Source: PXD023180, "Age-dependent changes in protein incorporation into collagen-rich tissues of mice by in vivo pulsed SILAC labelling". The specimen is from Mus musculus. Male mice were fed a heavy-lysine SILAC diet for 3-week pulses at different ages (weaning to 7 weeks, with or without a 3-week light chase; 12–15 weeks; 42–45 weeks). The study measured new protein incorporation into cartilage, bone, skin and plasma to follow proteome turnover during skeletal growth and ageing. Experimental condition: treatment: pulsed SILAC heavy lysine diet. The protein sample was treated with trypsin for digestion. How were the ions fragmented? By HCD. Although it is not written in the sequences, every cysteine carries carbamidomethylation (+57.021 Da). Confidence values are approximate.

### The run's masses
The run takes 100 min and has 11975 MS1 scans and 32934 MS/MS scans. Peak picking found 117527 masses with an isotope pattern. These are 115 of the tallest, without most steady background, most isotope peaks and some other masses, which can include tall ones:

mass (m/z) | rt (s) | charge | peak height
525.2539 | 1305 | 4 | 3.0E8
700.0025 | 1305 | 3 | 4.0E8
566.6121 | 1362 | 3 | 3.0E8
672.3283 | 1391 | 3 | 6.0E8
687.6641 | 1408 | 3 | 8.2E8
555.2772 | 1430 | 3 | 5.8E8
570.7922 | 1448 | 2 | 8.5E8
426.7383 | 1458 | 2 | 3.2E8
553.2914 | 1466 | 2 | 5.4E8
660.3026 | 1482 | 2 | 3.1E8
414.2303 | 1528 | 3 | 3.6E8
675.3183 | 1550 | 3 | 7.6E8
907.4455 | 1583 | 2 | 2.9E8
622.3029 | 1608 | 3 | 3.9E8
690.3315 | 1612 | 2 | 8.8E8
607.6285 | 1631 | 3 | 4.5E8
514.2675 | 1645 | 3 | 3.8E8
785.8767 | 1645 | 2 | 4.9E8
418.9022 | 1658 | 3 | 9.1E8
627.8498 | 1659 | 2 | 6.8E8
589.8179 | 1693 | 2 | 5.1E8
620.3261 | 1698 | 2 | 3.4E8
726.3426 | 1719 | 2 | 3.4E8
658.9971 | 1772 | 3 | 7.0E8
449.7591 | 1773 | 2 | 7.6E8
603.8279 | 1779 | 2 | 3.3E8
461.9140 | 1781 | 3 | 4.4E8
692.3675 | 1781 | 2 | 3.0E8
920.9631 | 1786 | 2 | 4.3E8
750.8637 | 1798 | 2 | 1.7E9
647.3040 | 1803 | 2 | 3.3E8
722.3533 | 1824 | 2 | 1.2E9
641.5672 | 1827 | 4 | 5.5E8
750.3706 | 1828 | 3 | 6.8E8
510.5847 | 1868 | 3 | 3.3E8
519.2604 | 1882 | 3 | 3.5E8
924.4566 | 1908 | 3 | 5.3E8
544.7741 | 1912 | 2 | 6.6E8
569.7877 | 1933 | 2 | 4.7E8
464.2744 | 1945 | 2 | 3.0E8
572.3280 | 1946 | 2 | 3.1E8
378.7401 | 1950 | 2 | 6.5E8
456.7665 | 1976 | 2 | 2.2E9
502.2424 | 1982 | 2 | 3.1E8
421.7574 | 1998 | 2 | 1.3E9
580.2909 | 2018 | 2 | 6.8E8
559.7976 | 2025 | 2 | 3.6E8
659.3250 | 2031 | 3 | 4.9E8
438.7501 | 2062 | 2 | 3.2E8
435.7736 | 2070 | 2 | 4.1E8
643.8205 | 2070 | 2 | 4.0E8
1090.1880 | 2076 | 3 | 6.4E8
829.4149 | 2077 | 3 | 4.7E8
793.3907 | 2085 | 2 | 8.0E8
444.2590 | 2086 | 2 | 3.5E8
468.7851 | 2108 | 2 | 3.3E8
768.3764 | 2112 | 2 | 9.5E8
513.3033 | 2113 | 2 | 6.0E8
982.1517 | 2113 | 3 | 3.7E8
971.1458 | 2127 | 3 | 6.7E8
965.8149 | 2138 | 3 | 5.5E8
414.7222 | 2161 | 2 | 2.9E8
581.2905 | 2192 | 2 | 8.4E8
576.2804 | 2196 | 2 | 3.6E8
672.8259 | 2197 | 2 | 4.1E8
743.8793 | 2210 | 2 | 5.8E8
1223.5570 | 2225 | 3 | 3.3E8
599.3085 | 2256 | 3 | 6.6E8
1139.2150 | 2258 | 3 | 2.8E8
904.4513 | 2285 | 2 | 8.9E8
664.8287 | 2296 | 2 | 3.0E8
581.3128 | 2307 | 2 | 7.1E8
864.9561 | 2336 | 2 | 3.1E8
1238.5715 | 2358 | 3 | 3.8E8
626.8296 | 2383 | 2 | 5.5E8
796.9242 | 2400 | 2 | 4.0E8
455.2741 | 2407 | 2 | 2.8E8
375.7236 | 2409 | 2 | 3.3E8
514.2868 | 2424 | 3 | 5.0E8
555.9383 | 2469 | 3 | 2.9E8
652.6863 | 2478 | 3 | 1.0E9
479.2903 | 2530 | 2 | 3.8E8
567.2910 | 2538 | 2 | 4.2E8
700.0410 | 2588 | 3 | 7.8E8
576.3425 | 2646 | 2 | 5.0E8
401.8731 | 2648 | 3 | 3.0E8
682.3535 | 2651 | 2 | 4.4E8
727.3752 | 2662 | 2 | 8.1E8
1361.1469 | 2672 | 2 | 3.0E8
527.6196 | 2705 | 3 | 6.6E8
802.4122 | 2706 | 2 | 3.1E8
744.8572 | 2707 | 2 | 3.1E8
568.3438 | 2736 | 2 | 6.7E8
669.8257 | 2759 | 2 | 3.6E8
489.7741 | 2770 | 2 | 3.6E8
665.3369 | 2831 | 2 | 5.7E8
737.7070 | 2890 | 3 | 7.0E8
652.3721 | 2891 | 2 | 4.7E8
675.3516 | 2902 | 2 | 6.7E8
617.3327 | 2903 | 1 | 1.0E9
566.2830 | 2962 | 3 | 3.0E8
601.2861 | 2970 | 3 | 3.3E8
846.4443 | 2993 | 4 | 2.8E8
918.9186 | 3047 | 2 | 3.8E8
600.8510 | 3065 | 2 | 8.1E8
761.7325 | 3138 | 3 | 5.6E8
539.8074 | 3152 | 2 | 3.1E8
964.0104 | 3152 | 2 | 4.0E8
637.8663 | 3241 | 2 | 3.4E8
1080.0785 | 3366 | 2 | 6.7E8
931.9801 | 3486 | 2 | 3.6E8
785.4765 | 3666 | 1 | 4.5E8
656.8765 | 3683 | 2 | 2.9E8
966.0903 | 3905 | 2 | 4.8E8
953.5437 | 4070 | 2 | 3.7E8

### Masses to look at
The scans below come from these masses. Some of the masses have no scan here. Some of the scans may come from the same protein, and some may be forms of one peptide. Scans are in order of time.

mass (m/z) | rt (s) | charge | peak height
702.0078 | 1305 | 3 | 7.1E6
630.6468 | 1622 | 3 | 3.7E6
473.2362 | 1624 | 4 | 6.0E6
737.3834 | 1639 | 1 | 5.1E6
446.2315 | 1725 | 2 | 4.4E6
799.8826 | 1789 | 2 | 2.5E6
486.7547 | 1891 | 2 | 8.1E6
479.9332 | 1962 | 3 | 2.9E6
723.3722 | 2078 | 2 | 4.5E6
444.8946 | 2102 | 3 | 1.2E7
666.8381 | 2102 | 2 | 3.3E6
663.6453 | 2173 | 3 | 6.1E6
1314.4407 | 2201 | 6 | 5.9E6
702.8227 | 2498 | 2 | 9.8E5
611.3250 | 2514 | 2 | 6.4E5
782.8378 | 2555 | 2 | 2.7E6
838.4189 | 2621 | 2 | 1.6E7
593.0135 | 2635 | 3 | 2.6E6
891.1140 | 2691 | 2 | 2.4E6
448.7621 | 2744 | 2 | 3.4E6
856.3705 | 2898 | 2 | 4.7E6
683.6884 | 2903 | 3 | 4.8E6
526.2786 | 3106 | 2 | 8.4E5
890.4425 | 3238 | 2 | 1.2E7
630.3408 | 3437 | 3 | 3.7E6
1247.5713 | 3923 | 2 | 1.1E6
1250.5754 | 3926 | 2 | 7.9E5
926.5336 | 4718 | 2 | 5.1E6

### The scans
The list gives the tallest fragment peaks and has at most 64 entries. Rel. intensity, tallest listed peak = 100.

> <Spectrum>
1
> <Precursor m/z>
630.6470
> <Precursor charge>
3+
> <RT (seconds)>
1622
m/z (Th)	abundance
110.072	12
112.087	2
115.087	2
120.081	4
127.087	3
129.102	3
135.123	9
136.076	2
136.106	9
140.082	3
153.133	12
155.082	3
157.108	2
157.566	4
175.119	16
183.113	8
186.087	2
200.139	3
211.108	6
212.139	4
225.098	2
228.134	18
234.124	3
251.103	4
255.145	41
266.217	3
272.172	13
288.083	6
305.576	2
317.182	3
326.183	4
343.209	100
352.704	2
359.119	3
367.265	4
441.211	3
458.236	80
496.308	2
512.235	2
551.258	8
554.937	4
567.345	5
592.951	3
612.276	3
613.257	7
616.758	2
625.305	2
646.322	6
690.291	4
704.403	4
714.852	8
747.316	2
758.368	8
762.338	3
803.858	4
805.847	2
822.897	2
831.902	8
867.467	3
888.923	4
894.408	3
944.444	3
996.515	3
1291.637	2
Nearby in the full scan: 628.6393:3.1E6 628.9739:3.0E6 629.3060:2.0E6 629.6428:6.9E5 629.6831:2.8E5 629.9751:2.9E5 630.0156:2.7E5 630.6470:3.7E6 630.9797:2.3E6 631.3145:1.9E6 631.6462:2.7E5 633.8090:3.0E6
Fragment ions: b2 at 228.13 | y1 at 153.13 | imm(H) at 110.07 | y1-NH3 at 136.11 | y1-H2O at 135.12 | y14++ at 831.90 | y12++ at 714.85 | y13++ at 758.37 | y11++ at 646.32 | b2-NH3 at 211.11 | y5 at 567.35 | y6 at 704.40 | y15++ at 888.92 | b14-H2O++ at 803.86 | y3 at 367.27 | imm(F) at 120.08 | y14+++ at 554.94 | y2 at 266.22 | y7 at 867.47 | y8 at 996.52 | a2 at 200.14 | b13++ at 762.34 | y15+++ at 592.95 | y6++ at 352.70 | imm(Y) at 136.08 | y4 at 496.31 | b9++ at 512.24 | y14-H2O++ at 822.90 | y11 at 1291.64
Peptide matches: {"LNFSHGTHEYHAETIK[Label:13C(6)]": "secure, 99%"}

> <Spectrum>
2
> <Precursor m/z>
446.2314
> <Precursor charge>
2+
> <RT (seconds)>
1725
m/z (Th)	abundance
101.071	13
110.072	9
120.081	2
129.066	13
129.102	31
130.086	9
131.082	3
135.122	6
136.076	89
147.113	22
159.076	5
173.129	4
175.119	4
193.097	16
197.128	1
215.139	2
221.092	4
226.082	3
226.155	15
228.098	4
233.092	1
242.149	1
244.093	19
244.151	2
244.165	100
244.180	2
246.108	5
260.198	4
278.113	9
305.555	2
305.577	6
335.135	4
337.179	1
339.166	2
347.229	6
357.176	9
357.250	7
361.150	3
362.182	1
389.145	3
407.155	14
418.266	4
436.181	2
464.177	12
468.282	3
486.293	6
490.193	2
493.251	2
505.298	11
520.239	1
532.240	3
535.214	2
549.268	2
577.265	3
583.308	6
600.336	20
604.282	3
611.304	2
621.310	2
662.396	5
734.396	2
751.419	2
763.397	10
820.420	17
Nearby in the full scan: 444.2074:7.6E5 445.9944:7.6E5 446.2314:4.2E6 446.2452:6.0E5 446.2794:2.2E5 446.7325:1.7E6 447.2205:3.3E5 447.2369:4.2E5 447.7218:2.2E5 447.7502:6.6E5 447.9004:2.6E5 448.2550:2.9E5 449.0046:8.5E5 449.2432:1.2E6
Fragment ions: y2 at 244.17 | imm(Y) at 136.08 | y1-H2O at 129.10 | y1 at 147.11 | y5 at 600.34 | NE internal at 244.09 | y7 at 820.42 | GY-CO internal at 193.10 | y2-H2O at 226.16 | YNE internal at 407.16 | a2 at 101.07 | b2 at 129.07 | GYNE internal at 464.18 | y6 at 763.40 | y1-NH3 at 130.09 | YN internal at 278.11 | NEI internal at 357.18 | y3 at 357.25 | y4 at 486.29 | y5-NH3 at 583.31 | GYN internal at 335.14 | GY internal at 221.09 | NE-H2O internal at 226.08 | b4-NH3 at 389.15 | y4-H2O at 468.28 | NEI-H2O internal at 339.17 | b5 at 535.21 | YNEI internal at 520.24
Peptide matches: {"AGYNEIPK": "secure, 99%"}

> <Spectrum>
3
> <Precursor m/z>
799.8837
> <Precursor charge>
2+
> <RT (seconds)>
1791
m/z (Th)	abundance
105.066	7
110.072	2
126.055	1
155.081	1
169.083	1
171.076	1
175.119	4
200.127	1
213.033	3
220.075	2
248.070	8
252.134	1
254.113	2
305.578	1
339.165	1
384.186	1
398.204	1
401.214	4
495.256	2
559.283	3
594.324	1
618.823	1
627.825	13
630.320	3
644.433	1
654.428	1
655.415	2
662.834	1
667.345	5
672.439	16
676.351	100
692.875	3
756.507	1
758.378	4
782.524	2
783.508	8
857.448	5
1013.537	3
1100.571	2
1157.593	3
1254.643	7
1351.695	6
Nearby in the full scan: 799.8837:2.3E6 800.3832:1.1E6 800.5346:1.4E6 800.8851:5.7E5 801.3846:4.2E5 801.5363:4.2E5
Fragment ions: y14++ at 676.35 | y13++ at 627.83 | b2 at 248.07 | y13 at 1254.64 | y14 at 1351.70 | y8 at 857.45 | y14-H2O++ at 667.35 | y3 at 401.21 | y1 at 175.12 | y7 at 758.38 | y10 at 1013.54 | y6 at 630.32 | y12 at 1157.59 | y5 at 559.28 | PPGSGV internal at 495.26 | a2 at 220.08 | y11 at 1100.57 | y3-NH3 at 384.19 | PGSGV internal at 398.20 | PPG internal at 252.13 | PG internal at 155.08 | y13-H2O++ at 618.82 | PPGS internal at 339.17
Peptide matches: {"SCPPGSGVVQAGTPER": "secure, 99%"}

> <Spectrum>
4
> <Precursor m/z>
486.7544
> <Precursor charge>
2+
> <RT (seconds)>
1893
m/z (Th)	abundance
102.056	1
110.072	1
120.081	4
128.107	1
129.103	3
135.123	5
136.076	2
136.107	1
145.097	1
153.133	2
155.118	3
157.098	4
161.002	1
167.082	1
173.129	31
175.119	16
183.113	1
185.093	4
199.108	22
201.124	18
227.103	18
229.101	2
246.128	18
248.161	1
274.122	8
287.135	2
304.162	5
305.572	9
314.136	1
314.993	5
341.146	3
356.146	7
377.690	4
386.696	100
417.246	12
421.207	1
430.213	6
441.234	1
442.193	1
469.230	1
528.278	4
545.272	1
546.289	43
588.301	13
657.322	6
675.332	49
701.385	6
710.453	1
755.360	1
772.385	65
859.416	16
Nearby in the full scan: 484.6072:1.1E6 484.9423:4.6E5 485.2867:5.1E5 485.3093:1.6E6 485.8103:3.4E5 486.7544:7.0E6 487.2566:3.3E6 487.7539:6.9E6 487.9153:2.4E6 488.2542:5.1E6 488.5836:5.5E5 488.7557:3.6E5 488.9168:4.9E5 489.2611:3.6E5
Fragment ions: y6++ at 386.70 | y6 at 772.39 | y5 at 675.33 | y4 at 546.29 | a2 at 173.13 | PE-CO internal at 199.11 | PE internal at 227.10 | b2 at 201.12 | y1 at 175.12 | y7 at 859.42 | y3 at 417.25 | PEE internal at 356.15 | y7++ at 430.21 | y5-H2O at 657.32 | y2 at 304.16 | SP-CO internal at 157.10 | y4-H2O at 528.28 | SP internal at 185.09 | y6-H2O++ at 377.69 | y2-NH3 at 287.14 | y6-NH3 at 755.36 | b2-H2O at 183.11 | PEEI internal at 469.23 | imm(E) at 102.06 | y7-H2O++ at 421.21 | SPE internal at 314.14 | SP-H2O internal at 167.08
Peptide matches: {"ISPEEIER": "secure, 99%"}

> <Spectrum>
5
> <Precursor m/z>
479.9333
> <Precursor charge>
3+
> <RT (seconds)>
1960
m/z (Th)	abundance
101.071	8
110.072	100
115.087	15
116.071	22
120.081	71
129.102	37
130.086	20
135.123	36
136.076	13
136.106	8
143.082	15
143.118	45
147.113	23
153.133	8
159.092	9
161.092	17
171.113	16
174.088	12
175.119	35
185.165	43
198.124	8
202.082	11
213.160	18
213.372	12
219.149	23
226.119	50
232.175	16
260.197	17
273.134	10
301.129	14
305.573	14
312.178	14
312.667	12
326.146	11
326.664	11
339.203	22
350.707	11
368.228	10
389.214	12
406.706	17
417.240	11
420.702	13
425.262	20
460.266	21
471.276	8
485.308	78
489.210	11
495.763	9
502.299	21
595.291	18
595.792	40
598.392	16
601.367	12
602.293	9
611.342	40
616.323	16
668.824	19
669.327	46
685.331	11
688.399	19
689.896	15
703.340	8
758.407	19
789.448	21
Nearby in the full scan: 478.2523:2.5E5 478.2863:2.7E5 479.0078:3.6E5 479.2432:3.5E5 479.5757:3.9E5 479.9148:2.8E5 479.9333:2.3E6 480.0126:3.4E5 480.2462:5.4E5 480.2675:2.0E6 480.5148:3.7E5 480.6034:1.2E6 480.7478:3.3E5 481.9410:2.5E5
Fragment ions: imm(H) at 110.07 | y4 at 485.31 | y1-H2O at 129.10 | y1 at 147.11 | LPQ internal at 339.20 | y1-NH3 at 130.09 | y2 at 260.20 | a2 at 161.09 | y5 at 598.39 | imm(Y) at 136.08 | b7++ at 420.70 | b6-H2O at 685.33 | y10+++ at 417.24 | b4 at 489.21 | b3 at 326.15 | y6++ at 368.23 | b5 at 602.29 | b6 at 703.34 | imm(Q) at 101.07
Peptide matches: {"STHYLTHLPQIK": "secure, 99%"}

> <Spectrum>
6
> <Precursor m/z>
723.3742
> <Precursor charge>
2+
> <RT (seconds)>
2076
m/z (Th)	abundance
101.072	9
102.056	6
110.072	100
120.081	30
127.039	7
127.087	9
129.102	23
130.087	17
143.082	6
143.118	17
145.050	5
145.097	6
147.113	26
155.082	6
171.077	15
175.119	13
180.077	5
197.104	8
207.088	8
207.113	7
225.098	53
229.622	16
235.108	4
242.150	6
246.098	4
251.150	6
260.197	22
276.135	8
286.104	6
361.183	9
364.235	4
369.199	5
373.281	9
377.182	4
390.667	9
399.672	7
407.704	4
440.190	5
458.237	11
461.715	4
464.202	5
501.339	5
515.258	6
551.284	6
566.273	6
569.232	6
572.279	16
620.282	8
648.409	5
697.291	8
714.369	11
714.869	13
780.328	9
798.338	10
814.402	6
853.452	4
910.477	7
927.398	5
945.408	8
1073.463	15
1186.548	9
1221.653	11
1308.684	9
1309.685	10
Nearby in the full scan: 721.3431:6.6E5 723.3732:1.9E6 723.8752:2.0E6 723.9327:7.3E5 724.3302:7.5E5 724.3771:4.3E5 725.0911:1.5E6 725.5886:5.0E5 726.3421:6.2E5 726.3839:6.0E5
Fragment ions: imm(H) at 110.07 | b2 at 225.10 | imm(F) at 120.08 | y1 at 147.11 | y1-H2O at 129.10 | y2 at 260.20 | y1-NH3 at 130.09 | b9 at 1073.46 | precursor-H2O++ M+1 at 714.87 | precursor-H2O++ at 714.37 | y10 at 1221.65 | b7 at 798.34 | y11 M+1 at 1309.69 | y11 at 1308.68 | b7-H2O at 780.33 | y3 at 373.28 | b7-H2O++ at 390.67 | imm(Q) at 101.07 | b10 at 1186.55 | a2 at 197.10 | FQ internal at 276.14 | b6 at 697.29 | b2-H2O at 207.09 | b8 at 945.41 | b7++ at 399.67 | imm(E) at 102.06 | QL internal at 242.15 | b5 at 569.23 | b8-H2O++ at 464.20 | y4 at 501.34 | b4 at 440.19 | b8-H2O at 927.40 | y5 at 648.41 | QTF internal at 377.18
Peptide matches: {"HSSQEQTFQLLK": "secure, 99%"}

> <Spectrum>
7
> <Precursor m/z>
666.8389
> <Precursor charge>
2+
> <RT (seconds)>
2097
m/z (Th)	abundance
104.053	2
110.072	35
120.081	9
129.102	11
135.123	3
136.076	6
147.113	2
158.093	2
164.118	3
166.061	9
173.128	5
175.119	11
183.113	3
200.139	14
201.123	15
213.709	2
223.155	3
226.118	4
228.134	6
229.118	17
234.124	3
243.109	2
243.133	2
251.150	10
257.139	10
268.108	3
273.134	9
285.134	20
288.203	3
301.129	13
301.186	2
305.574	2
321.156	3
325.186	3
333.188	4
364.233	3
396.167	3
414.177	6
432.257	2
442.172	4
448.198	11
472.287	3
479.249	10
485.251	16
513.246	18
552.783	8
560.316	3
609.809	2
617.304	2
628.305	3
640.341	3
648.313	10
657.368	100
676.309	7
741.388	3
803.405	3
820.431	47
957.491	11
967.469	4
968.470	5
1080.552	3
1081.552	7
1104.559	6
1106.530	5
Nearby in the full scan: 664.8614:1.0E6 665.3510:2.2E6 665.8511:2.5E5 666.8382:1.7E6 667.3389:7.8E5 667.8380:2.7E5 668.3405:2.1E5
Fragment ions: y6 at 657.37 | y7 at 820.43 | imm(H) at 110.07 | FH internal at 285.13 | b4 at 513.25 | b2 at 229.12 | a4 at 485.25 | a2 at 201.12 | QV-CO internal at 200.14 | HY internal at 301.13 | y8 at 957.49 | FHY internal at 448.20 | y1 at 175.12 | y8++ at 479.25 | a5 at 648.31 | FH-CO internal at 257.14 | imm(F) at 120.08 | HY-CO internal at 273.13 | y9++ at 552.78 | b5 at 676.31 | QV internal at 228.13 | imm(Y) at 136.08 | EFH internal at 414.18 | y9 at 1104.56 | y3 at 333.19 | PQ internal at 226.12 | y7-NH3 at 803.41 | y6-NH3 at 640.34 | y5 at 560.32 | EFH-H2O internal at 396.17 | PQV internal at 325.19 | y10++ at 617.30 | y4 at 432.26 | y1-NH3 at 158.09
Peptide matches: {"VEFHYPQVASR": "secure, 99%"}

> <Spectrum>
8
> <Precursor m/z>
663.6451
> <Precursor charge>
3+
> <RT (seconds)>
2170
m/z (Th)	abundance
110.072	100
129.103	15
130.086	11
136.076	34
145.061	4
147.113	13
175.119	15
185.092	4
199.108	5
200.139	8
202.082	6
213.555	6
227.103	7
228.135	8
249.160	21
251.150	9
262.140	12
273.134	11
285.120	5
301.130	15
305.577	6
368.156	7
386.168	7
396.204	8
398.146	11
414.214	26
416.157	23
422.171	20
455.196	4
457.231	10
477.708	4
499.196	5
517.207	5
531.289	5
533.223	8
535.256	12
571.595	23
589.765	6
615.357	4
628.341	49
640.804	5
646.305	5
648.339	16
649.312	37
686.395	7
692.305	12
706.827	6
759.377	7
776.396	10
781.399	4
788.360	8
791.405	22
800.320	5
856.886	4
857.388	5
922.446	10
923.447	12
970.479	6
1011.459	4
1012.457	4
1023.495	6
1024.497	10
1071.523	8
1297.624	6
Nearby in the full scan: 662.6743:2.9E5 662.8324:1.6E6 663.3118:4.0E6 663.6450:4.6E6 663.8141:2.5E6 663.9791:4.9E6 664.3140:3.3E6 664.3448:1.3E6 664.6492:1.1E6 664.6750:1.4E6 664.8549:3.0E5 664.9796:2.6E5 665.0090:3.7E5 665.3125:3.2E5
Fragment ions: imm(H) at 110.07 | y11++ at 649.31 | imm(Y) at 136.08 | b3 at 414.21 | HYD internal at 416.16 | y14+++ at 571.60 | a2 at 249.16 | y3 at 422.17 | y5 at 648.34 | HY internal at 301.13 | y1-H2O at 129.10 | y1 at 147.11 | b5 at 692.31 | y2 at 262.14 | y4 at 535.26 | HY-CO internal at 273.13 | y1-NH3 at 130.09 | y6 at 776.40 | y7++ at 457.23 | LH internal at 251.15 | y13++ at 788.36 | b3-H2O at 396.20 | y9 at 1071.52 | y6-NH3 at 759.38 | PE internal at 227.10 | y8 at 970.48 | y11 at 1297.62 | y12++ at 706.83 | PE-CO internal at 199.11 | y14++ M+1 at 857.39 | y11-NH3++ at 640.80 | y14++ at 856.89
Peptide matches: {"YLHYDPETGHQLLCDK": "secure, 99%"}

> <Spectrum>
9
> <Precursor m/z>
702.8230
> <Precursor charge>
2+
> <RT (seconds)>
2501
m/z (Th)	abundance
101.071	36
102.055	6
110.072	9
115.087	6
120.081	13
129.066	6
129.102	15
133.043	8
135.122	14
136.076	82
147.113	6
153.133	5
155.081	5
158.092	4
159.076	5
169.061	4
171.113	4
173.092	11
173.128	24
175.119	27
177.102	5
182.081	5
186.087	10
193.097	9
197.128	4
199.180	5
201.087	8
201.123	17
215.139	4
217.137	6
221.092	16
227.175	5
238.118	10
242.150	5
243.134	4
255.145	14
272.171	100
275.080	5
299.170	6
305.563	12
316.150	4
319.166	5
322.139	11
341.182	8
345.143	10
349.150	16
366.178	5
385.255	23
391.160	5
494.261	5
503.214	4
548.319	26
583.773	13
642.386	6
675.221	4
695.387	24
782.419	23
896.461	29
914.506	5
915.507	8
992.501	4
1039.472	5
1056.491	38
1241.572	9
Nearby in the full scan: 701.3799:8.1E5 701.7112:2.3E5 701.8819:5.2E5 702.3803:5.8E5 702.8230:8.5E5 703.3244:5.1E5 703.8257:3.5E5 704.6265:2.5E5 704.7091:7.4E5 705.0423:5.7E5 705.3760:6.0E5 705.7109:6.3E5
Fragment ions: y2 at 272.17 | imm(Y) at 136.08 | y8 at 1056.49 | imm(Q) at 101.07 | y7 at 896.46 | y1 at 175.12 | y4 at 548.32 | y5 at 695.39 | y3 at 385.26 | y6 at 782.42 | b3 at 349.15 | b2 at 221.09 | y2-NH3 at 255.15 | y9-H2O++ at 583.77 | imm(F) at 120.08 | GQ internal at 186.09 | a2 at 193.10 | y10 at 1241.57 | imm(C(cam)) at 133.04 | y8-NH3 at 1039.47 | CN internal at 275.08 | y1-NH3 at 158.09
Peptide matches: {"YGQCNSFYIPR": "secure, 99%"}

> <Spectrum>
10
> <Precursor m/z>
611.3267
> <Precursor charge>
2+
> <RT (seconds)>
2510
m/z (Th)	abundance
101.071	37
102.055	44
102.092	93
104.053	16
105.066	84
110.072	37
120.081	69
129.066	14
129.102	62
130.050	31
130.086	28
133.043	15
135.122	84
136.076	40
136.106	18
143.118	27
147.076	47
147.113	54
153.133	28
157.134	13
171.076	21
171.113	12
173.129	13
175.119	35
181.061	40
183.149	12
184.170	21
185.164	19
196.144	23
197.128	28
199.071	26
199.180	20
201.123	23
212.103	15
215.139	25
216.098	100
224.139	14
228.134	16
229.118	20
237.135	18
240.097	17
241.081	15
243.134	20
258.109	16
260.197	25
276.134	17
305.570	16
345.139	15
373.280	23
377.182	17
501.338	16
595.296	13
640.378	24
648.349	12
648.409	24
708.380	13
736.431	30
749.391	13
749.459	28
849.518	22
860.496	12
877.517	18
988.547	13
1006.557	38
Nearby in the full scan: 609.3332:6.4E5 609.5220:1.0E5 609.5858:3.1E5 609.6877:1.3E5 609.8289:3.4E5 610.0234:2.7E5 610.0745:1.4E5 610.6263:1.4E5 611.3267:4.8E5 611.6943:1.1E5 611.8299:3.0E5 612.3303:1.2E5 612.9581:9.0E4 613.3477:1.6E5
Relative to scan 6, the neutral mass is about 224.10 Da lighter. Shared peaks include that scan's y1, y2, y3, y4 and y5. Shifted by that mass: scan 6's b4 to 216.10 (b2 here), b5 to 345.14 (b3 here).
Fragment ions: b2 at 216.10 | imm(F) at 120.08 | y1-H2O at 129.10 | y1 at 147.11 | imm(E) at 102.06 | y8 at 1006.56 | imm(Q) at 101.07 | y1-NH3 at 130.09 | y6 at 749.46 | b2-NH3 at 199.07 | y2 at 260.20 | y5 at 648.41 | y3 at 373.28 | y7 at 877.52 | QTF internal at 377.18 | y4 at 501.34 | b3 at 345.14 | y8-H2O at 988.55 | y7-NH3 at 860.50
Peptide matches: {"SQEQTFQLLK": "secure, 99%"}

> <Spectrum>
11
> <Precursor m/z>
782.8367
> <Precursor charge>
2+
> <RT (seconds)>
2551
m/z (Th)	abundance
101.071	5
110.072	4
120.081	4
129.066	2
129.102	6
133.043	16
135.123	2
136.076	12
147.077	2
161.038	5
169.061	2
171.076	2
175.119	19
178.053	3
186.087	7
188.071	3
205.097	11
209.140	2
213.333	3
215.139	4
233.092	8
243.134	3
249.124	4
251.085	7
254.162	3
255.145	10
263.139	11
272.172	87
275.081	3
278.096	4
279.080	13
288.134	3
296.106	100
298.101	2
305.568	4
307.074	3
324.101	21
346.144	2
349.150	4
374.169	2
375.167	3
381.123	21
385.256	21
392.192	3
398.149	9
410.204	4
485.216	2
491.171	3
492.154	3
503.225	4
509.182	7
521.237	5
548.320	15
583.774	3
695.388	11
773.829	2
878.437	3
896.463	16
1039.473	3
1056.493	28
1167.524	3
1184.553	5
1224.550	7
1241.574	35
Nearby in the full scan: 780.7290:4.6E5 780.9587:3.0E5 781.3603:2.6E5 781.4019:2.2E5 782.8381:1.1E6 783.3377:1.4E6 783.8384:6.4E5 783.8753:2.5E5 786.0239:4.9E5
Relative to scan 9, this peptide measures about 160.03 Da heavier. The peaks in common include that scan's y1, y2, y3, y4, y5, y7, y8 and y10. Moved by the same mass: that scan's b2 to 381.12 (b3 here), b3 to 509.18 (b4 here).
Fragment ions: a2 at 296.11 | y2 at 272.17 | y10 at 1241.57 | y8 at 1056.49 | b2 at 324.10 | y3 at 385.26 | b3 at 381.12 | y1 at 175.12 | y7 at 896.46 | a1 at 133.04 | y4 at 548.32 | imm(Y) at 136.08 | y5 at 695.39 | y2-NH3 at 255.15 | b4 at 509.18 | GQ internal at 186.09 | y10-NH3 at 1224.55 | y9 at 1184.55 | imm(Q) at 101.07 | imm(F) at 120.08 | YGQ internal at 349.15 | y9-NH3 at 1167.52 | b4-H2O at 491.17 | y8-NH3 at 1039.47 | CN internal at 275.08 | b4-NH3 at 492.15 | y2-H2O at 254.16 | y9-H2O++ at 583.77 | precursor-H2O++ at 773.83
Peptide matches: {"CYGQCNSFYIPR": "secure, 99%"}

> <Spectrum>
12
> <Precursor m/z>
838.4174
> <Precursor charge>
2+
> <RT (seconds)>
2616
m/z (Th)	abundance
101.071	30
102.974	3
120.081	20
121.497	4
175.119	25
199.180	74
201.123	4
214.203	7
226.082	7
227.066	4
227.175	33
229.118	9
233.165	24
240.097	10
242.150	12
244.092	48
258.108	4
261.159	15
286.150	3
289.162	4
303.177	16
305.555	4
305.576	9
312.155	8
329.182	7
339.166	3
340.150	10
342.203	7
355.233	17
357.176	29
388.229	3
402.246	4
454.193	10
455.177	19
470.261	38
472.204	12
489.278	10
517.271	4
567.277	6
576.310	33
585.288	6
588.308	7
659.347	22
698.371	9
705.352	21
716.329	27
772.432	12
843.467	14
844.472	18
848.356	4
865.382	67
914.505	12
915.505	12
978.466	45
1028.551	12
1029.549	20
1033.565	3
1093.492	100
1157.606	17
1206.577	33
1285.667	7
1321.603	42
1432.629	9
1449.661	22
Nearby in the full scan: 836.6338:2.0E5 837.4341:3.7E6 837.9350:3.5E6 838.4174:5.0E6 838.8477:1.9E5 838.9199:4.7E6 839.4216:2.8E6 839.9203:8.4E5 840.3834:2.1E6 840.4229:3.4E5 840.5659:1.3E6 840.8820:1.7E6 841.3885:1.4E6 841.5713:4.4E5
Fragment ions: y9 at 1093.49 | a2 at 199.18 | y7 at 865.38 | QD internal at 244.09 | y8 at 978.47 | y11 at 1321.60 | b4 at 470.26 | b2 at 227.18 | y10 at 1206.58 | y5 at 576.31 | imm(Q) at 101.07 | IQD internal at 357.18 | y12-H2O++ at 716.33 | y1 at 175.12 | y12 at 1449.66 | y6 at 705.35 | b3 at 355.23 | y2 at 303.18 | IQ internal at 242.15 | QDID internal at 472.20 | y4 at 489.28 | y12-NH3 at 1432.63 | DI internal at 229.12 | b6 at 698.37 | IDL internal at 342.20 | DI-CO internal at 201.12 | y3 at 402.25 | y7-NH3 at 848.36 | y2-NH3 at 286.15
Peptide matches: {"IIQDIDLCESSVQR": "secure, 99%"}
Likely interfering peptide: FLEQQNAALAAEVNR (2+), giving b2 at 261.16 | y2 at 289.16 | y3 at 388.23 | y4 at 517.27 | y5 at 588.31 | y6 at 659.35 | y7 at 772.43 | y8 at 843.47 | y9 at 914.51 | y10 at 1028.55

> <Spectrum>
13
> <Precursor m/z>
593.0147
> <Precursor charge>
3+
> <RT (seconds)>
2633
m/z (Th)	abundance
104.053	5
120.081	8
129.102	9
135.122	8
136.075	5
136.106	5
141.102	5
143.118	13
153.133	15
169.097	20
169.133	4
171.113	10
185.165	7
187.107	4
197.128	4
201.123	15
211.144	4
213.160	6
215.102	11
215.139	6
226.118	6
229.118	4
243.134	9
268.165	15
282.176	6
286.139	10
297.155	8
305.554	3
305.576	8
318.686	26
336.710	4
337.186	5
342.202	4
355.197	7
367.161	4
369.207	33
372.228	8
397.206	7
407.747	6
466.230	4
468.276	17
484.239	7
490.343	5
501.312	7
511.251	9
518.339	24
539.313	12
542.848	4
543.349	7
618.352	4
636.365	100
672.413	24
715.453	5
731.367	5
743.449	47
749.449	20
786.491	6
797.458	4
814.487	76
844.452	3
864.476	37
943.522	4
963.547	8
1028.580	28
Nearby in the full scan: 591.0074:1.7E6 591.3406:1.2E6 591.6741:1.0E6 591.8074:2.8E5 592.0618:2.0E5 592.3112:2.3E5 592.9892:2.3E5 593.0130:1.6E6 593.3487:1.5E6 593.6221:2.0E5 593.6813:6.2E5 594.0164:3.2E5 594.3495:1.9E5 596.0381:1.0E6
Fragment ions: y6 at 636.37 | b9 at 814.49 | b8 at 743.45 | y8 at 864.48 | y3 at 369.21 | b11 at 1028.58 | y6++ at 318.69 | b5 at 518.34 | b7 at 672.41 | PA internal at 169.10 | y7 at 749.45 | y4 at 468.28 | y1 at 153.13 | LPG internal at 268.17 | DL-CO internal at 201.12 | AV-CO internal at 143.12 | y5 at 539.31 | VD internal at 215.10 | AV internal at 171.11 | AVD internal at 286.14 | PGAAVD internal at 511.25 | b8++ at 372.23 | y1-H2O at 135.12 | y9 at 963.55 | PGAA internal at 297.16 | b5-NH3 at 501.31 | PAVSE internal at 484.24 | DLPA internal at 397.21 | PAVS internal at 355.20 | b9++ at 407.75 | a9 at 786.49 | PGA internal at 226.12 | y2 at 282.18 | a5 at 490.34 | PA-CO internal at 141.10 | a8 at 715.45 | y1-NH3 at 136.11 | b9-NH3 at 797.46 | LP internal at 211.14 | VS internal at 187.11 | y6-H2O at 618.35 | DL internal at 229.12 | b7++ at 336.71
Peptide matches: {"K[Label:13C(6)]GVNLPGAAVDLPAVSEK[Label:13C(6)]": "secure, 99%"}

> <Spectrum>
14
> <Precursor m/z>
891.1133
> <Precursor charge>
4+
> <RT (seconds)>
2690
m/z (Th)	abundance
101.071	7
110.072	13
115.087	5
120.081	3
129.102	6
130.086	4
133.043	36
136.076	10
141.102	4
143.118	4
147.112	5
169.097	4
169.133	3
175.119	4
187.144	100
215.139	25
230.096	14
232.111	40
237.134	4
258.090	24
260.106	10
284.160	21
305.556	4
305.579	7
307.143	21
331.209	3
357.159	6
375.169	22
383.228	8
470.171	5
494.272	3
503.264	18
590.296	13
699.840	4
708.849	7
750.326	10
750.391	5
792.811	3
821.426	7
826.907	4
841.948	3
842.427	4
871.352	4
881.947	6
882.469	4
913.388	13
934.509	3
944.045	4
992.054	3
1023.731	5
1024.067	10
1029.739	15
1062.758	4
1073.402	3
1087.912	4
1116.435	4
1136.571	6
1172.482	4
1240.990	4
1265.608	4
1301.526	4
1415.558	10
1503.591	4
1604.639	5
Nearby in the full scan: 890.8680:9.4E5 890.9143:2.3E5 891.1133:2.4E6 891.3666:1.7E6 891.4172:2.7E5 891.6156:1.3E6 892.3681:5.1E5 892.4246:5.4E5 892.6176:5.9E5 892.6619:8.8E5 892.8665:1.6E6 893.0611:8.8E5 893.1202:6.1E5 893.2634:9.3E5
Fragment ions: a2 at 187.14 | CV-CO internal at 232.11 | imm(C(cam)) at 133.04 | b2 at 215.14 | PC internal at 258.09 | b3 at 375.17 | y2 at 307.14 | SPV internal at 284.16 | y4 at 503.26 | y25+++ at 1029.74 | PC-CO internal at 230.10 | imm(H) at 110.07 | y7 at 913.39 | y5 at 590.30 | imm(Y) at 136.08 | y23++ at 1415.56 | CV internal at 260.11 | y6 at 750.33 | y1-H2O at 129.10 | b3-H2O at 357.16 | PCPD internal at 470.17 | y13 at 1604.64 | y1 at 147.11 | y10 at 1301.53 | y14++ at 871.35 | y23+++ at 944.05 | y12 at 1503.59 | y9 at 1172.48 | y20++ at 1240.99 | y1-NH3 at 130.09 | y26+++ at 1062.76
Peptide matches: {"TLCVPCPDHSYTDSWHTSDECVYCSPVCK with an M+1 precursor": "secure, 99%"}

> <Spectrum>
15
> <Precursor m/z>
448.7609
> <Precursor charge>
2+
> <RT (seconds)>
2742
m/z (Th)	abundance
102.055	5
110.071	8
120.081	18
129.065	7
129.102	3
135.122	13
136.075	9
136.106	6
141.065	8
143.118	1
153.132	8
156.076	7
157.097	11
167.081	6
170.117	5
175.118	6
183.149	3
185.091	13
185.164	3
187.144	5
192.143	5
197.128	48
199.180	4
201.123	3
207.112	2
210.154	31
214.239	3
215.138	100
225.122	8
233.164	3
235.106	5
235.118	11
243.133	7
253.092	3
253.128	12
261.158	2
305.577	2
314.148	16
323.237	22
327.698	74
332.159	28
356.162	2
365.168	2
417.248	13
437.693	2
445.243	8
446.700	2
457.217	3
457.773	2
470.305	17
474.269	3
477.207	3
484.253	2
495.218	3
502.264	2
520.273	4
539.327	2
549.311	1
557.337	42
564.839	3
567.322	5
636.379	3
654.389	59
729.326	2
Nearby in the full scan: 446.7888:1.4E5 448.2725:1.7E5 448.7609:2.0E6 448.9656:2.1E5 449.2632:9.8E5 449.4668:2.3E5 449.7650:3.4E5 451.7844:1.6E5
Fragment ions: a2 at 215.14 | y6++ at 327.70 | y6 at 654.39 | y5 at 557.34 | y2 at 210.15 | PSF internal at 332.16 | y3 at 323.24 | imm(F) at 120.08 | y4 at 470.31 | PSF-H2O internal at 314.15 | PS internal at 185.09 | y1-H2O at 135.12 | PS-CO internal at 157.10 | LPSF internal at 445.24 | y1 at 153.13 | b2-H2O at 225.12 | b2 at 243.13 | y1-NH3 at 136.11 | PS-H2O internal at 167.08 | a1 at 102.06 | y2-H2O at 192.14 | SF internal at 235.11 | FL-CO internal at 233.16 | y6-H2O at 636.38 | SF-CO internal at 207.11 | y5-H2O at 539.33 | PSFLG internal at 502.26 | FL internal at 261.16
Peptide matches: {"ELPSFLGK[Label:13C(6)]": "secure, 99%"}

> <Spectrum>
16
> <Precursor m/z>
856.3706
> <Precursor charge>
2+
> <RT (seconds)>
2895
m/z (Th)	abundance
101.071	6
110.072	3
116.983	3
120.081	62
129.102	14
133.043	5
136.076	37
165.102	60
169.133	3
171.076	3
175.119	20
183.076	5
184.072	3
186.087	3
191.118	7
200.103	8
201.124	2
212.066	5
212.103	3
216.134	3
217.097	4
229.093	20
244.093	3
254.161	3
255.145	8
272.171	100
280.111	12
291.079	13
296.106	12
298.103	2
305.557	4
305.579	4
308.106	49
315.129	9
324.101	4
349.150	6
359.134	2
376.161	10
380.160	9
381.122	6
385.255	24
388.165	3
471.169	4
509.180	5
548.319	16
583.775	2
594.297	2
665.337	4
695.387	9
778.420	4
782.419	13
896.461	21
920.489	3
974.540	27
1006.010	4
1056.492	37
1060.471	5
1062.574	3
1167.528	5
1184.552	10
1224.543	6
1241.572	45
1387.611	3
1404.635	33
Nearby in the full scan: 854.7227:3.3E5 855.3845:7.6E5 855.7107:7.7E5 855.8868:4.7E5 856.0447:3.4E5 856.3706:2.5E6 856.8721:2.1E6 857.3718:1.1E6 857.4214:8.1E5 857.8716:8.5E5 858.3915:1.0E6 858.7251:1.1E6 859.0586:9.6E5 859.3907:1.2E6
Relative to scan 11, the neutral mass is about 147.07 Da heavier. Recurring here: that scan's y2, y3, y4, y5, y7, y8, y9 and y10. Shifted by that mass: that scan's b2 to 471.17 (b3 here).
Fragment ions: y2 at 272.17 | imm(F) at 120.08 | b2 at 308.11 | y10 at 1241.57 | imm(Y) at 136.08 | y8 at 1056.49 | y11 at 1404.64 | y3 at 385.26 | y7 at 896.46 | y1 at 175.12 | y4 at 548.32 | y6 at 782.42 | a2 at 280.11 | CY-CO internal at 296.11 | y9 at 1184.55 | y5 at 695.39 | y2-NH3 at 255.15 | imm(Q) at 101.07 | y10-NH3 at 1224.54 | YGQ internal at 349.15 | CYG internal at 381.12 | CYGQ internal at 509.18 | imm(C(cam)) at 133.04 | y9-NH3 at 1167.53 | b3 at 471.17 | CY internal at 324.10 | GQ internal at 186.09 | y2-H2O at 254.16 | y11-NH3 at 1387.61 | y9-H2O++ at 583.78
Peptide matches: {"FCYGQCNSFYIPR": "secure, 99%"}

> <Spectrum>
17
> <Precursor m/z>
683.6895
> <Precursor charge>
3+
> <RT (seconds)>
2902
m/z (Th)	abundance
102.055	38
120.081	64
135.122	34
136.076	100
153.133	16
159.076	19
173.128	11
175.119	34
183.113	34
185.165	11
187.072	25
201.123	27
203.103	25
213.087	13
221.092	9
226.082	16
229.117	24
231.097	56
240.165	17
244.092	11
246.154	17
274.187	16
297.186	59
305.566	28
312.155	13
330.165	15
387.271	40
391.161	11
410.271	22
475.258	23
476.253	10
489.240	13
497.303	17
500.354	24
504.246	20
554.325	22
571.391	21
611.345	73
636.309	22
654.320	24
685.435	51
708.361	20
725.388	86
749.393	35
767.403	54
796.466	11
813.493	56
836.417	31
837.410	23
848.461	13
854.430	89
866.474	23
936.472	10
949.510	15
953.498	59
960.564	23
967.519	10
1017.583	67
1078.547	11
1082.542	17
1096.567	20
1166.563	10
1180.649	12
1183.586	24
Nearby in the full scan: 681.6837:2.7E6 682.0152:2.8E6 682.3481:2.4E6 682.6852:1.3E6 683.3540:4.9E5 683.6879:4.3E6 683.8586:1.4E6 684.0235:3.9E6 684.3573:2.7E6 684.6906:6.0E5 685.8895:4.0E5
Fragment ions: y9 at 854.43 | y8 at 725.39 | y7 at 611.35 | imm(F) at 120.08 | y10 at 953.50 | y3 at 297.19 | TE internal at 231.10 | b7 at 767.40 | a1 at 102.06 | b7-H2O at 749.39 | VT-H2O internal at 183.11 | y1-H2O at 135.12 | y9-H2O at 836.42 | VT internal at 201.12 | TE-CO internal at 203.10 | AD internal at 187.07 | b6 at 654.32 | EV internal at 229.12 | y12 at 1183.59 | y9-NH3 at 837.41 | b9-H2O++ at 475.26 | b8 at 866.47 | y6 at 554.33 | y4 at 410.27 | b6-H2O at 636.31 | y8-NH3 at 708.36 | b10 at 1096.57 | AD-CO internal at 159.08 | y11 at 1082.54 | y5 at 497.30 | y2 at 240.17 | b2-H2O at 246.15 | EN-H2O internal at 226.08 | y1 at 153.13 | b9-H2O at 949.51 | VTE internal at 330.17 | TE-H2O internal at 213.09 | b5-H2O at 489.24 | b8-H2O at 848.46 | VTE-H2O internal at 312.16 | EN internal at 244.09 | b10-H2O at 1078.55 | VT-CO internal at 173.13 | GADF internal at 391.16 | y10-NH3 at 936.47 | b9 at 967.52 | y12-NH3 at 1166.56
Peptide matches: {"EK[Label:13C(6)]GADFLVTEVENGGSLGSK[Label:13C(6)]": "secure, 99%"}

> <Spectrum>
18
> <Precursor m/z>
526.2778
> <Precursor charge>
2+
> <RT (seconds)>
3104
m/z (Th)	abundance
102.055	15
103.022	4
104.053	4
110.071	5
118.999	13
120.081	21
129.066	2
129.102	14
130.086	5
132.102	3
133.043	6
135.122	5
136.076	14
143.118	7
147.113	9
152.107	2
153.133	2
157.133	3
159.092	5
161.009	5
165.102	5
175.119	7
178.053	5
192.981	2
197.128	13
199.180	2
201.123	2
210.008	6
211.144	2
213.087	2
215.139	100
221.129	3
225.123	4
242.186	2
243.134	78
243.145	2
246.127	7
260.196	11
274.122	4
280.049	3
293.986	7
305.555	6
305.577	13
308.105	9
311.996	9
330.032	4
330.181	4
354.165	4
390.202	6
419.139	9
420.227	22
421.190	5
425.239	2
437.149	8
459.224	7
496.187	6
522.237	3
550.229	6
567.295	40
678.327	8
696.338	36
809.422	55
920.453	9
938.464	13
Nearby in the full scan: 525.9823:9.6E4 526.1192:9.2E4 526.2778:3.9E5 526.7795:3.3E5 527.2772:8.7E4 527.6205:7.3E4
Fragment ions: a2 at 215.14 | b2 at 243.13 | y6 at 809.42 | y4 at 567.30 | y5 at 696.34 | y3 at 420.23 | imm(F) at 120.08 | imm(E) at 102.06 | y1-H2O at 129.10 | y7 at 938.46 | y2 at 260.20 | FC internal at 308.11 | y1 at 147.11 | EFC-H2O internal at 419.14 | y7-H2O at 920.45 | EFC internal at 437.15 | y5-H2O at 678.33 | CL-CO internal at 246.13 | IEF internal at 390.20 | imm(C(cam)) at 133.04 | IEFC internal at 550.23 | y1-NH3 at 130.09 | FCL internal at 421.19 | CL internal at 274.12 | b2-H2O at 225.12 | y2-H2O at 242.19
Peptide matches: {"LEIEFCLK": "secure, 99%"}

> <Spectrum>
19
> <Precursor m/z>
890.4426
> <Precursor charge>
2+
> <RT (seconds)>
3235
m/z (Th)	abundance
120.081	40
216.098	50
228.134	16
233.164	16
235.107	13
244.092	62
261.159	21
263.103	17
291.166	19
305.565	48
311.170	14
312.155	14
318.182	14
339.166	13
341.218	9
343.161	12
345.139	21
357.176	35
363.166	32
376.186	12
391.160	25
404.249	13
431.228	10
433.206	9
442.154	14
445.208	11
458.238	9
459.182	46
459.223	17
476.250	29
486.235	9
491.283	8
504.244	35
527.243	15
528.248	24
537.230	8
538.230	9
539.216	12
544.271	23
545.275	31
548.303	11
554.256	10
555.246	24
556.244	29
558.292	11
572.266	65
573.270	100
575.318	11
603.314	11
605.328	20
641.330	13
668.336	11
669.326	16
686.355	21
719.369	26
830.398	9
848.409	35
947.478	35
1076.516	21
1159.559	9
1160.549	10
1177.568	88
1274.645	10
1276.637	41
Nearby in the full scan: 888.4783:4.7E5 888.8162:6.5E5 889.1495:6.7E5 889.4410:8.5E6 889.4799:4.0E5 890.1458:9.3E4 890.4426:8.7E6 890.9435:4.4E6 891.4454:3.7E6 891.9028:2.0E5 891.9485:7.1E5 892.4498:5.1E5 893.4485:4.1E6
Fragment ions: y12 at 1177.57 | b3 at 244.09 | a3 at 216.10 | y13 at 1276.64 | imm(F) at 120.08 | y10 at 947.48 | b5 at 504.24 | y9 at 848.41 | a4 at 363.17 | a5 at 476.25 | y8 at 719.37 | b4 at 391.16 | b7-H2O at 686.36 | FL internal at 261.16 | y11 at 1076.52 | y7 at 605.33 | y3 at 291.17 | DF internal at 263.10 | FL-CO internal at 233.16 | DF-CO internal at 235.11 | y4 at 404.25 | DFL internal at 376.19 | VEN internal at 343.16 | y6 at 548.30 | a6 at 575.32 | b6 at 603.31 | y12-NH3 at 1160.55 | y12-H2O at 1159.56 | y9-H2O at 830.40 | b5-H2O at 486.24 | y5 at 491.28
Peptide matches: {"GADFLVTEVENGGSLGSK": "secure, 99%"}

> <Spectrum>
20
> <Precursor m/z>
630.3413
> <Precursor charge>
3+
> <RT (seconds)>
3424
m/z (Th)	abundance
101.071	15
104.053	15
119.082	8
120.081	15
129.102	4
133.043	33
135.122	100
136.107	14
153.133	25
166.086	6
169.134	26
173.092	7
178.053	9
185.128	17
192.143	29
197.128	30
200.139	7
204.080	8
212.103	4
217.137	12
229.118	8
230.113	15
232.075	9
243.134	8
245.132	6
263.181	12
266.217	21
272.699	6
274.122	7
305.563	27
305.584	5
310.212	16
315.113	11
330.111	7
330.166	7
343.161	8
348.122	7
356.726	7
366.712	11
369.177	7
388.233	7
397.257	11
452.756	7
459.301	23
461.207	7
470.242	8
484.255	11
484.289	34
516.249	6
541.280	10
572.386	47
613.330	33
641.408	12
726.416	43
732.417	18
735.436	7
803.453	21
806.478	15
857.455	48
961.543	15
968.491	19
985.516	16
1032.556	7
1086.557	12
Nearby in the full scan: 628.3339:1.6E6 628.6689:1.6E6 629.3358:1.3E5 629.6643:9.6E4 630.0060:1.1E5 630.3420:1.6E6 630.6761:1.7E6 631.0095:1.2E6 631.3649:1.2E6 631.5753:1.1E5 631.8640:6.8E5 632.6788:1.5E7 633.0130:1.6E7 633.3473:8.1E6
Fragment ions: y1-H2O at 135.12 | y7 at 857.46 | b6 at 572.39 | y6 at 726.42 | y4 at 484.29 | imm(C(cam)) at 133.04 | y5 at 613.33 | PV internal at 197.13 | GK[Label:13C(6)] internal at 192.14 | PV-CO internal at 169.13 | y1 at 153.13 | b5 at 459.30 | b8 at 803.45 | y2 at 266.22 | y8-NH3 at 968.49 | b7 at 732.42 | PVI internal at 310.21 | y8 at 985.52 | imm(M) at 104.05 | a2 at 101.07 | TQ internal at 230.11 | y1-NH3 at 136.11 | b3 at 263.18 | y9 at 1086.56 | ML-CO internal at 217.14 | b7++ at 366.71 | y8-H2O++ at 484.26 | y3 at 397.26 | PVICA internal at 541.28 | CA internal at 232.08 | PVIC internal at 470.24 | CA-CO internal at 204.08 | LE internal at 243.13 | MLES internal at 461.21 | IC internal at 274.12 | b10 at 1032.56 | AT internal at 173.09 | b9++ at 452.76 | ESM internal at 348.12 | LES internal at 330.17 | ESM-H2O internal at 330.11 | ML internal at 245.13 | TQ-H2O internal at 212.10
Peptide matches: {"AGK[Label:13C(6)]PVICATQMLESMIK[Label:13C(6)]": "secure, 99%"}

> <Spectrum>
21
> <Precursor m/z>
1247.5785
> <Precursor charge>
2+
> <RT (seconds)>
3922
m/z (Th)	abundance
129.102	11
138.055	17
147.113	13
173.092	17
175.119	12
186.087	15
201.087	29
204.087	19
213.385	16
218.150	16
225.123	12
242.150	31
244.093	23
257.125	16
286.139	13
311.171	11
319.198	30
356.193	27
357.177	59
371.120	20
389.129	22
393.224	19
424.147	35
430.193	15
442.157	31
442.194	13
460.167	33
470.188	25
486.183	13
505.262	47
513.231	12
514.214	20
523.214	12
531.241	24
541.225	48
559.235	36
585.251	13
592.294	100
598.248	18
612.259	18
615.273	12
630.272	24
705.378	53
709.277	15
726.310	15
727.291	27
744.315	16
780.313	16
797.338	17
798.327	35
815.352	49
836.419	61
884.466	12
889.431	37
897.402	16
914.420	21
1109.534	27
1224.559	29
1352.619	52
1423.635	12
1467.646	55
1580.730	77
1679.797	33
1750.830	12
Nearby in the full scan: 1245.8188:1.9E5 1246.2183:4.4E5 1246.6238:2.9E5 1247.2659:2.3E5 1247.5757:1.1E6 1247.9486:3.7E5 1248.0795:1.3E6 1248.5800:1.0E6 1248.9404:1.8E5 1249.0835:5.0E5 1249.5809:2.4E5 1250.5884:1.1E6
Fragment ions: y6 at 592.29 | y15 at 1580.73 | y8 at 836.42 | LDGA internal at 357.18 | y14 at 1467.65 | y7 at 705.38 | y13 at 1352.62 | b9 at 815.35 | b6-H2O at 541.23 | y5 at 505.26 | b6 at 559.24 | b9-NH3 at 798.33 | b5 at 460.17 | y16 at 1679.80 | b5-H2O at 442.16 | y3 at 319.20 | y11 at 1224.56 | b2 at 201.09 | y10 at 1109.53 | VANA internal at 356.19 | b8-NH3 at 727.29 | a6 at 531.24 | b7 at 630.27 | DGA internal at 244.09 | EGSD internal at 389.13 | b10 at 914.42 | b7-H2O at 612.26 | b9-H2O at 797.34 | a2 at 173.09 | b8 at 744.32 | b10-NH3 at 897.40 | ANA internal at 257.13 | y2 at 218.15 | AN internal at 186.09 | b8-H2O at 726.31 | DVA internal at 286.14 | y1 at 147.11 | y17 at 1750.83 | y1-H2O at 129.10
Peptide matches: {"AEGSDVANAVLDGADCIMLSGETAK": "secure, 99%"}

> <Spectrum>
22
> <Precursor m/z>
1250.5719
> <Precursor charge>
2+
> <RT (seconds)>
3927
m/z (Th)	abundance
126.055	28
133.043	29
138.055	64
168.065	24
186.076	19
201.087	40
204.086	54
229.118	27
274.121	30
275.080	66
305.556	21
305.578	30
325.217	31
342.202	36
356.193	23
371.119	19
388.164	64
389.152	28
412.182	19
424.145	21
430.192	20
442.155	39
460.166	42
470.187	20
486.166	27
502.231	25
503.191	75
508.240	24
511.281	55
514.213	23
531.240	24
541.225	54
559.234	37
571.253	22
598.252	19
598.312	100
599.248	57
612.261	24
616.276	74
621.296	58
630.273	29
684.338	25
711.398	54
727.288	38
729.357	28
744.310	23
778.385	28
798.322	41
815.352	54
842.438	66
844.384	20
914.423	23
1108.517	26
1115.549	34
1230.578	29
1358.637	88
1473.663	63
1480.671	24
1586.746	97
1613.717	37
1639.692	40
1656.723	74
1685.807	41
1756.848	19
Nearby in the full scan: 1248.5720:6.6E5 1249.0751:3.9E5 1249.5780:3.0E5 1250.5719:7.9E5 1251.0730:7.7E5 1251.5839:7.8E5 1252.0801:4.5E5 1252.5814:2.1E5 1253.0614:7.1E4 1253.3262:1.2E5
Relative to scan 21, the neutral mass is about 5.99 Da heavier. Recurring here: scan 21's b2, b5, b6, b7, b8, b9 and b10. Shifted by that mass: scan 21's y14 to 1473.66, y15 to 1586.75, y16 to 1685.81, y17 to 1756.85.
Fragment ions: y6 at 598.31 | y15 at 1586.75 | y13 at 1358.64 | y8 at 842.44 | y14 at 1473.66 | y5 at 511.28 | y7 at 711.40 | b9 at 815.35 | b6-H2O at 541.23 | b5 at 460.17 | y16 at 1685.81 | b9-NH3 at 798.32 | b2 at 201.09 | b5-H2O at 442.16 | b8-NH3 at 727.29 | b6 at 559.23 | y10 at 1115.55 | y3 at 325.22 | CI internal at 274.12 | imm(C(cam)) at 133.04 | b7 at 630.27 | y11 at 1230.58 | LD internal at 229.12 | b7-H2O at 612.26 | a6 at 531.24 | b10 at 914.42 | VANA internal at 356.19 | b8 at 744.31 | y17 at 1756.85
Peptide matches: {"AEGSDVANAVLDGADCIMLSGETAK[Label:13C(6)]": "probable, 90%"}

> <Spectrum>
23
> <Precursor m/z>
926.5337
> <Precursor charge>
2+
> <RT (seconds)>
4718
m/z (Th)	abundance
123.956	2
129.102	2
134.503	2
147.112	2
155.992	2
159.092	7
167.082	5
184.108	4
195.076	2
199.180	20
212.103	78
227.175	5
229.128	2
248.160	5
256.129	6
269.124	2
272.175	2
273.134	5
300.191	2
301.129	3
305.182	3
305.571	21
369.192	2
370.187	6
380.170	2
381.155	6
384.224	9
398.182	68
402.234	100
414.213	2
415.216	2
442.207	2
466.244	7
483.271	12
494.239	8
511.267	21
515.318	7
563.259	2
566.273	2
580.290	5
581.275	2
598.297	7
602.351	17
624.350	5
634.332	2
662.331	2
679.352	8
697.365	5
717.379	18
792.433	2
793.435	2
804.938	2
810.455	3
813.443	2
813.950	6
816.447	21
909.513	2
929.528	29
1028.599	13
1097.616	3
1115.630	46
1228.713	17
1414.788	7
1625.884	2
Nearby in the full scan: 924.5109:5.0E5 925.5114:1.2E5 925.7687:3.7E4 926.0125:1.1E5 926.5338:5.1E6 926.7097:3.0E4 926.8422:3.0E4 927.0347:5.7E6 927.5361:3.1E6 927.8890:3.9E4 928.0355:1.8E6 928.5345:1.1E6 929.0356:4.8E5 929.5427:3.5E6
Fragment ions: y4 at 402.23 | PN internal at 212.10 | PNW internal at 398.18 | y11 at 1115.63 | y9 at 929.53 | IPNW internal at 511.27 | y8 at 816.45 | a2 at 199.18 | y7 at 717.38 | y6 at 602.35 | y12 at 1228.71 | y10 at 1028.60 | y4-H2O at 384.22 | imm(W) at 159.09 | y13 at 1414.79 | y5 at 515.32 | PNWLS internal at 598.30 | PGT internal at 256.13 | PNWLSV internal at 697.37 | b5 at 624.35 | NW-CO internal at 273.13 | y2 at 248.16 | b2 at 227.18 | PN-CO internal at 184.11 | y3 at 305.18 | NW internal at 301.13 | y11-H2O at 1097.62 | y15 at 1625.88 | y15-NH3++ at 804.94 | LVDS internal at 415.22 | LSV internal at 300.19 | y1-H2O at 129.10 | y15++ at 813.44 | NWL internal at 414.21 | y1 at 147.11
Peptide matches: {"IIPNWLSVLVDSLPGTK": "secure, 99%"}

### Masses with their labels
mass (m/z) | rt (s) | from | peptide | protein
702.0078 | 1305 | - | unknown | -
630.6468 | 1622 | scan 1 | LNFSHGTHEYHAETIK[Label:13C(6)] | Pkm
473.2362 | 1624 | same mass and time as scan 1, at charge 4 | LNFSHGTHEYHAETIK[Label:13C(6)] | Pkm
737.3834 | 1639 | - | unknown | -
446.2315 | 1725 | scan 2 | AGYNEIPK | Mepe
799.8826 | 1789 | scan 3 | SCPPGSGVVQAGTPER | Tnfrsf11b
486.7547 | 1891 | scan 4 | ISPEEIER | Tnfrsf11b
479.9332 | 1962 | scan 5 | STHYLTHLPQIK | Mepe
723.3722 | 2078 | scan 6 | HSSQEQTFQLLK | Tnfrsf11b
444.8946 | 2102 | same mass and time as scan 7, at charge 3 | VEFHYPQVASR | Mepe
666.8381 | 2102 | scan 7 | VEFHYPQVASR | Mepe
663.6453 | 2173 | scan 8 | YLHYDPETGHQLLCDK | Tnfrsf11b
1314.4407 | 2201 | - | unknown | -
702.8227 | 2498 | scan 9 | YGQCNSFYIPR | Grem1 (or a close relative)
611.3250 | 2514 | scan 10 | SQEQTFQLLK | Tnfrsf11b
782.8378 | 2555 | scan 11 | CYGQCNSFYIPR | Grem1 (or a close relative)
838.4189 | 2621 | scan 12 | IIQDIDLCESSVQR | Tnfrsf11b
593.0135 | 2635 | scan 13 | K[Label:13C(6)]GVNLPGAAVDLPAVSEK[Label:13C(6)] | Pkm
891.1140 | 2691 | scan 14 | TLCVPCPDHSYTDSWHTSDECVYCSPVCK with an M+1 precursor | Tnfrsf11b
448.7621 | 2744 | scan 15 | ELPSFLGK[Label:13C(6)] | S100a4
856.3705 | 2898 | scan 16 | FCYGQCNSFYIPR | Grem1 (or a close relative)
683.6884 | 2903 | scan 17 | EK[Label:13C(6)]GADFLVTEVENGGSLGSK[Label:13C(6)] | Pkm
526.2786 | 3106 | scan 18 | LEIEFCLK | Tnfrsf11b
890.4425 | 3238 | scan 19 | GADFLVTEVENGGSLGSK | Pkm
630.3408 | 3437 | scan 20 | AGK[Label:13C(6)]PVICATQMLESMIK[Label:13C(6)] | Pkm
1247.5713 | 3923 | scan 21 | AEGSDVANAVLDGADCIMLSGETAK | Pkm
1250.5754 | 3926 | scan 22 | AEGSDVANAVLDGADCIMLSGETAK[Label:13C(6)] | Pkm
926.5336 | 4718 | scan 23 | IIPNWLSVLVDSLPGTK | Tnfrsf11b

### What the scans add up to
- Scans 1, 13, 17, 19, 20, 21 and 22: 6 peptides of Pyruvate kinase PKM (Pkm, P52480). These scans cover residues 74-89, 187-224, 320-336 and 343-367 of its 531 residues.
- Scans 2, 5 and 7: 3 peptides of Matrix extracellular phosphoglycoprotein (Mepe, Q8K4L6). These scans cover residues 155-166, 304-314 and 327-334 of its 441 residues.
- Scans 3, 4, 6, 8, 10, 12, 14, 18 and 23: 9 peptides of Tumor necrosis factor receptor superfamily member 11B (Tnfrsf11b, O08712). These scans cover residues 28-43, 60-88, 113-120, 123-138, 215-231, 244-255, 270-283 and 307-314 of its 401 residues.
- Scans 9, 11 and 16: 3 peptides of Gremlin-1 (Grem1, O70326). These scans cover residues 117-129 of its 184 residues. Each could also come from a close relative.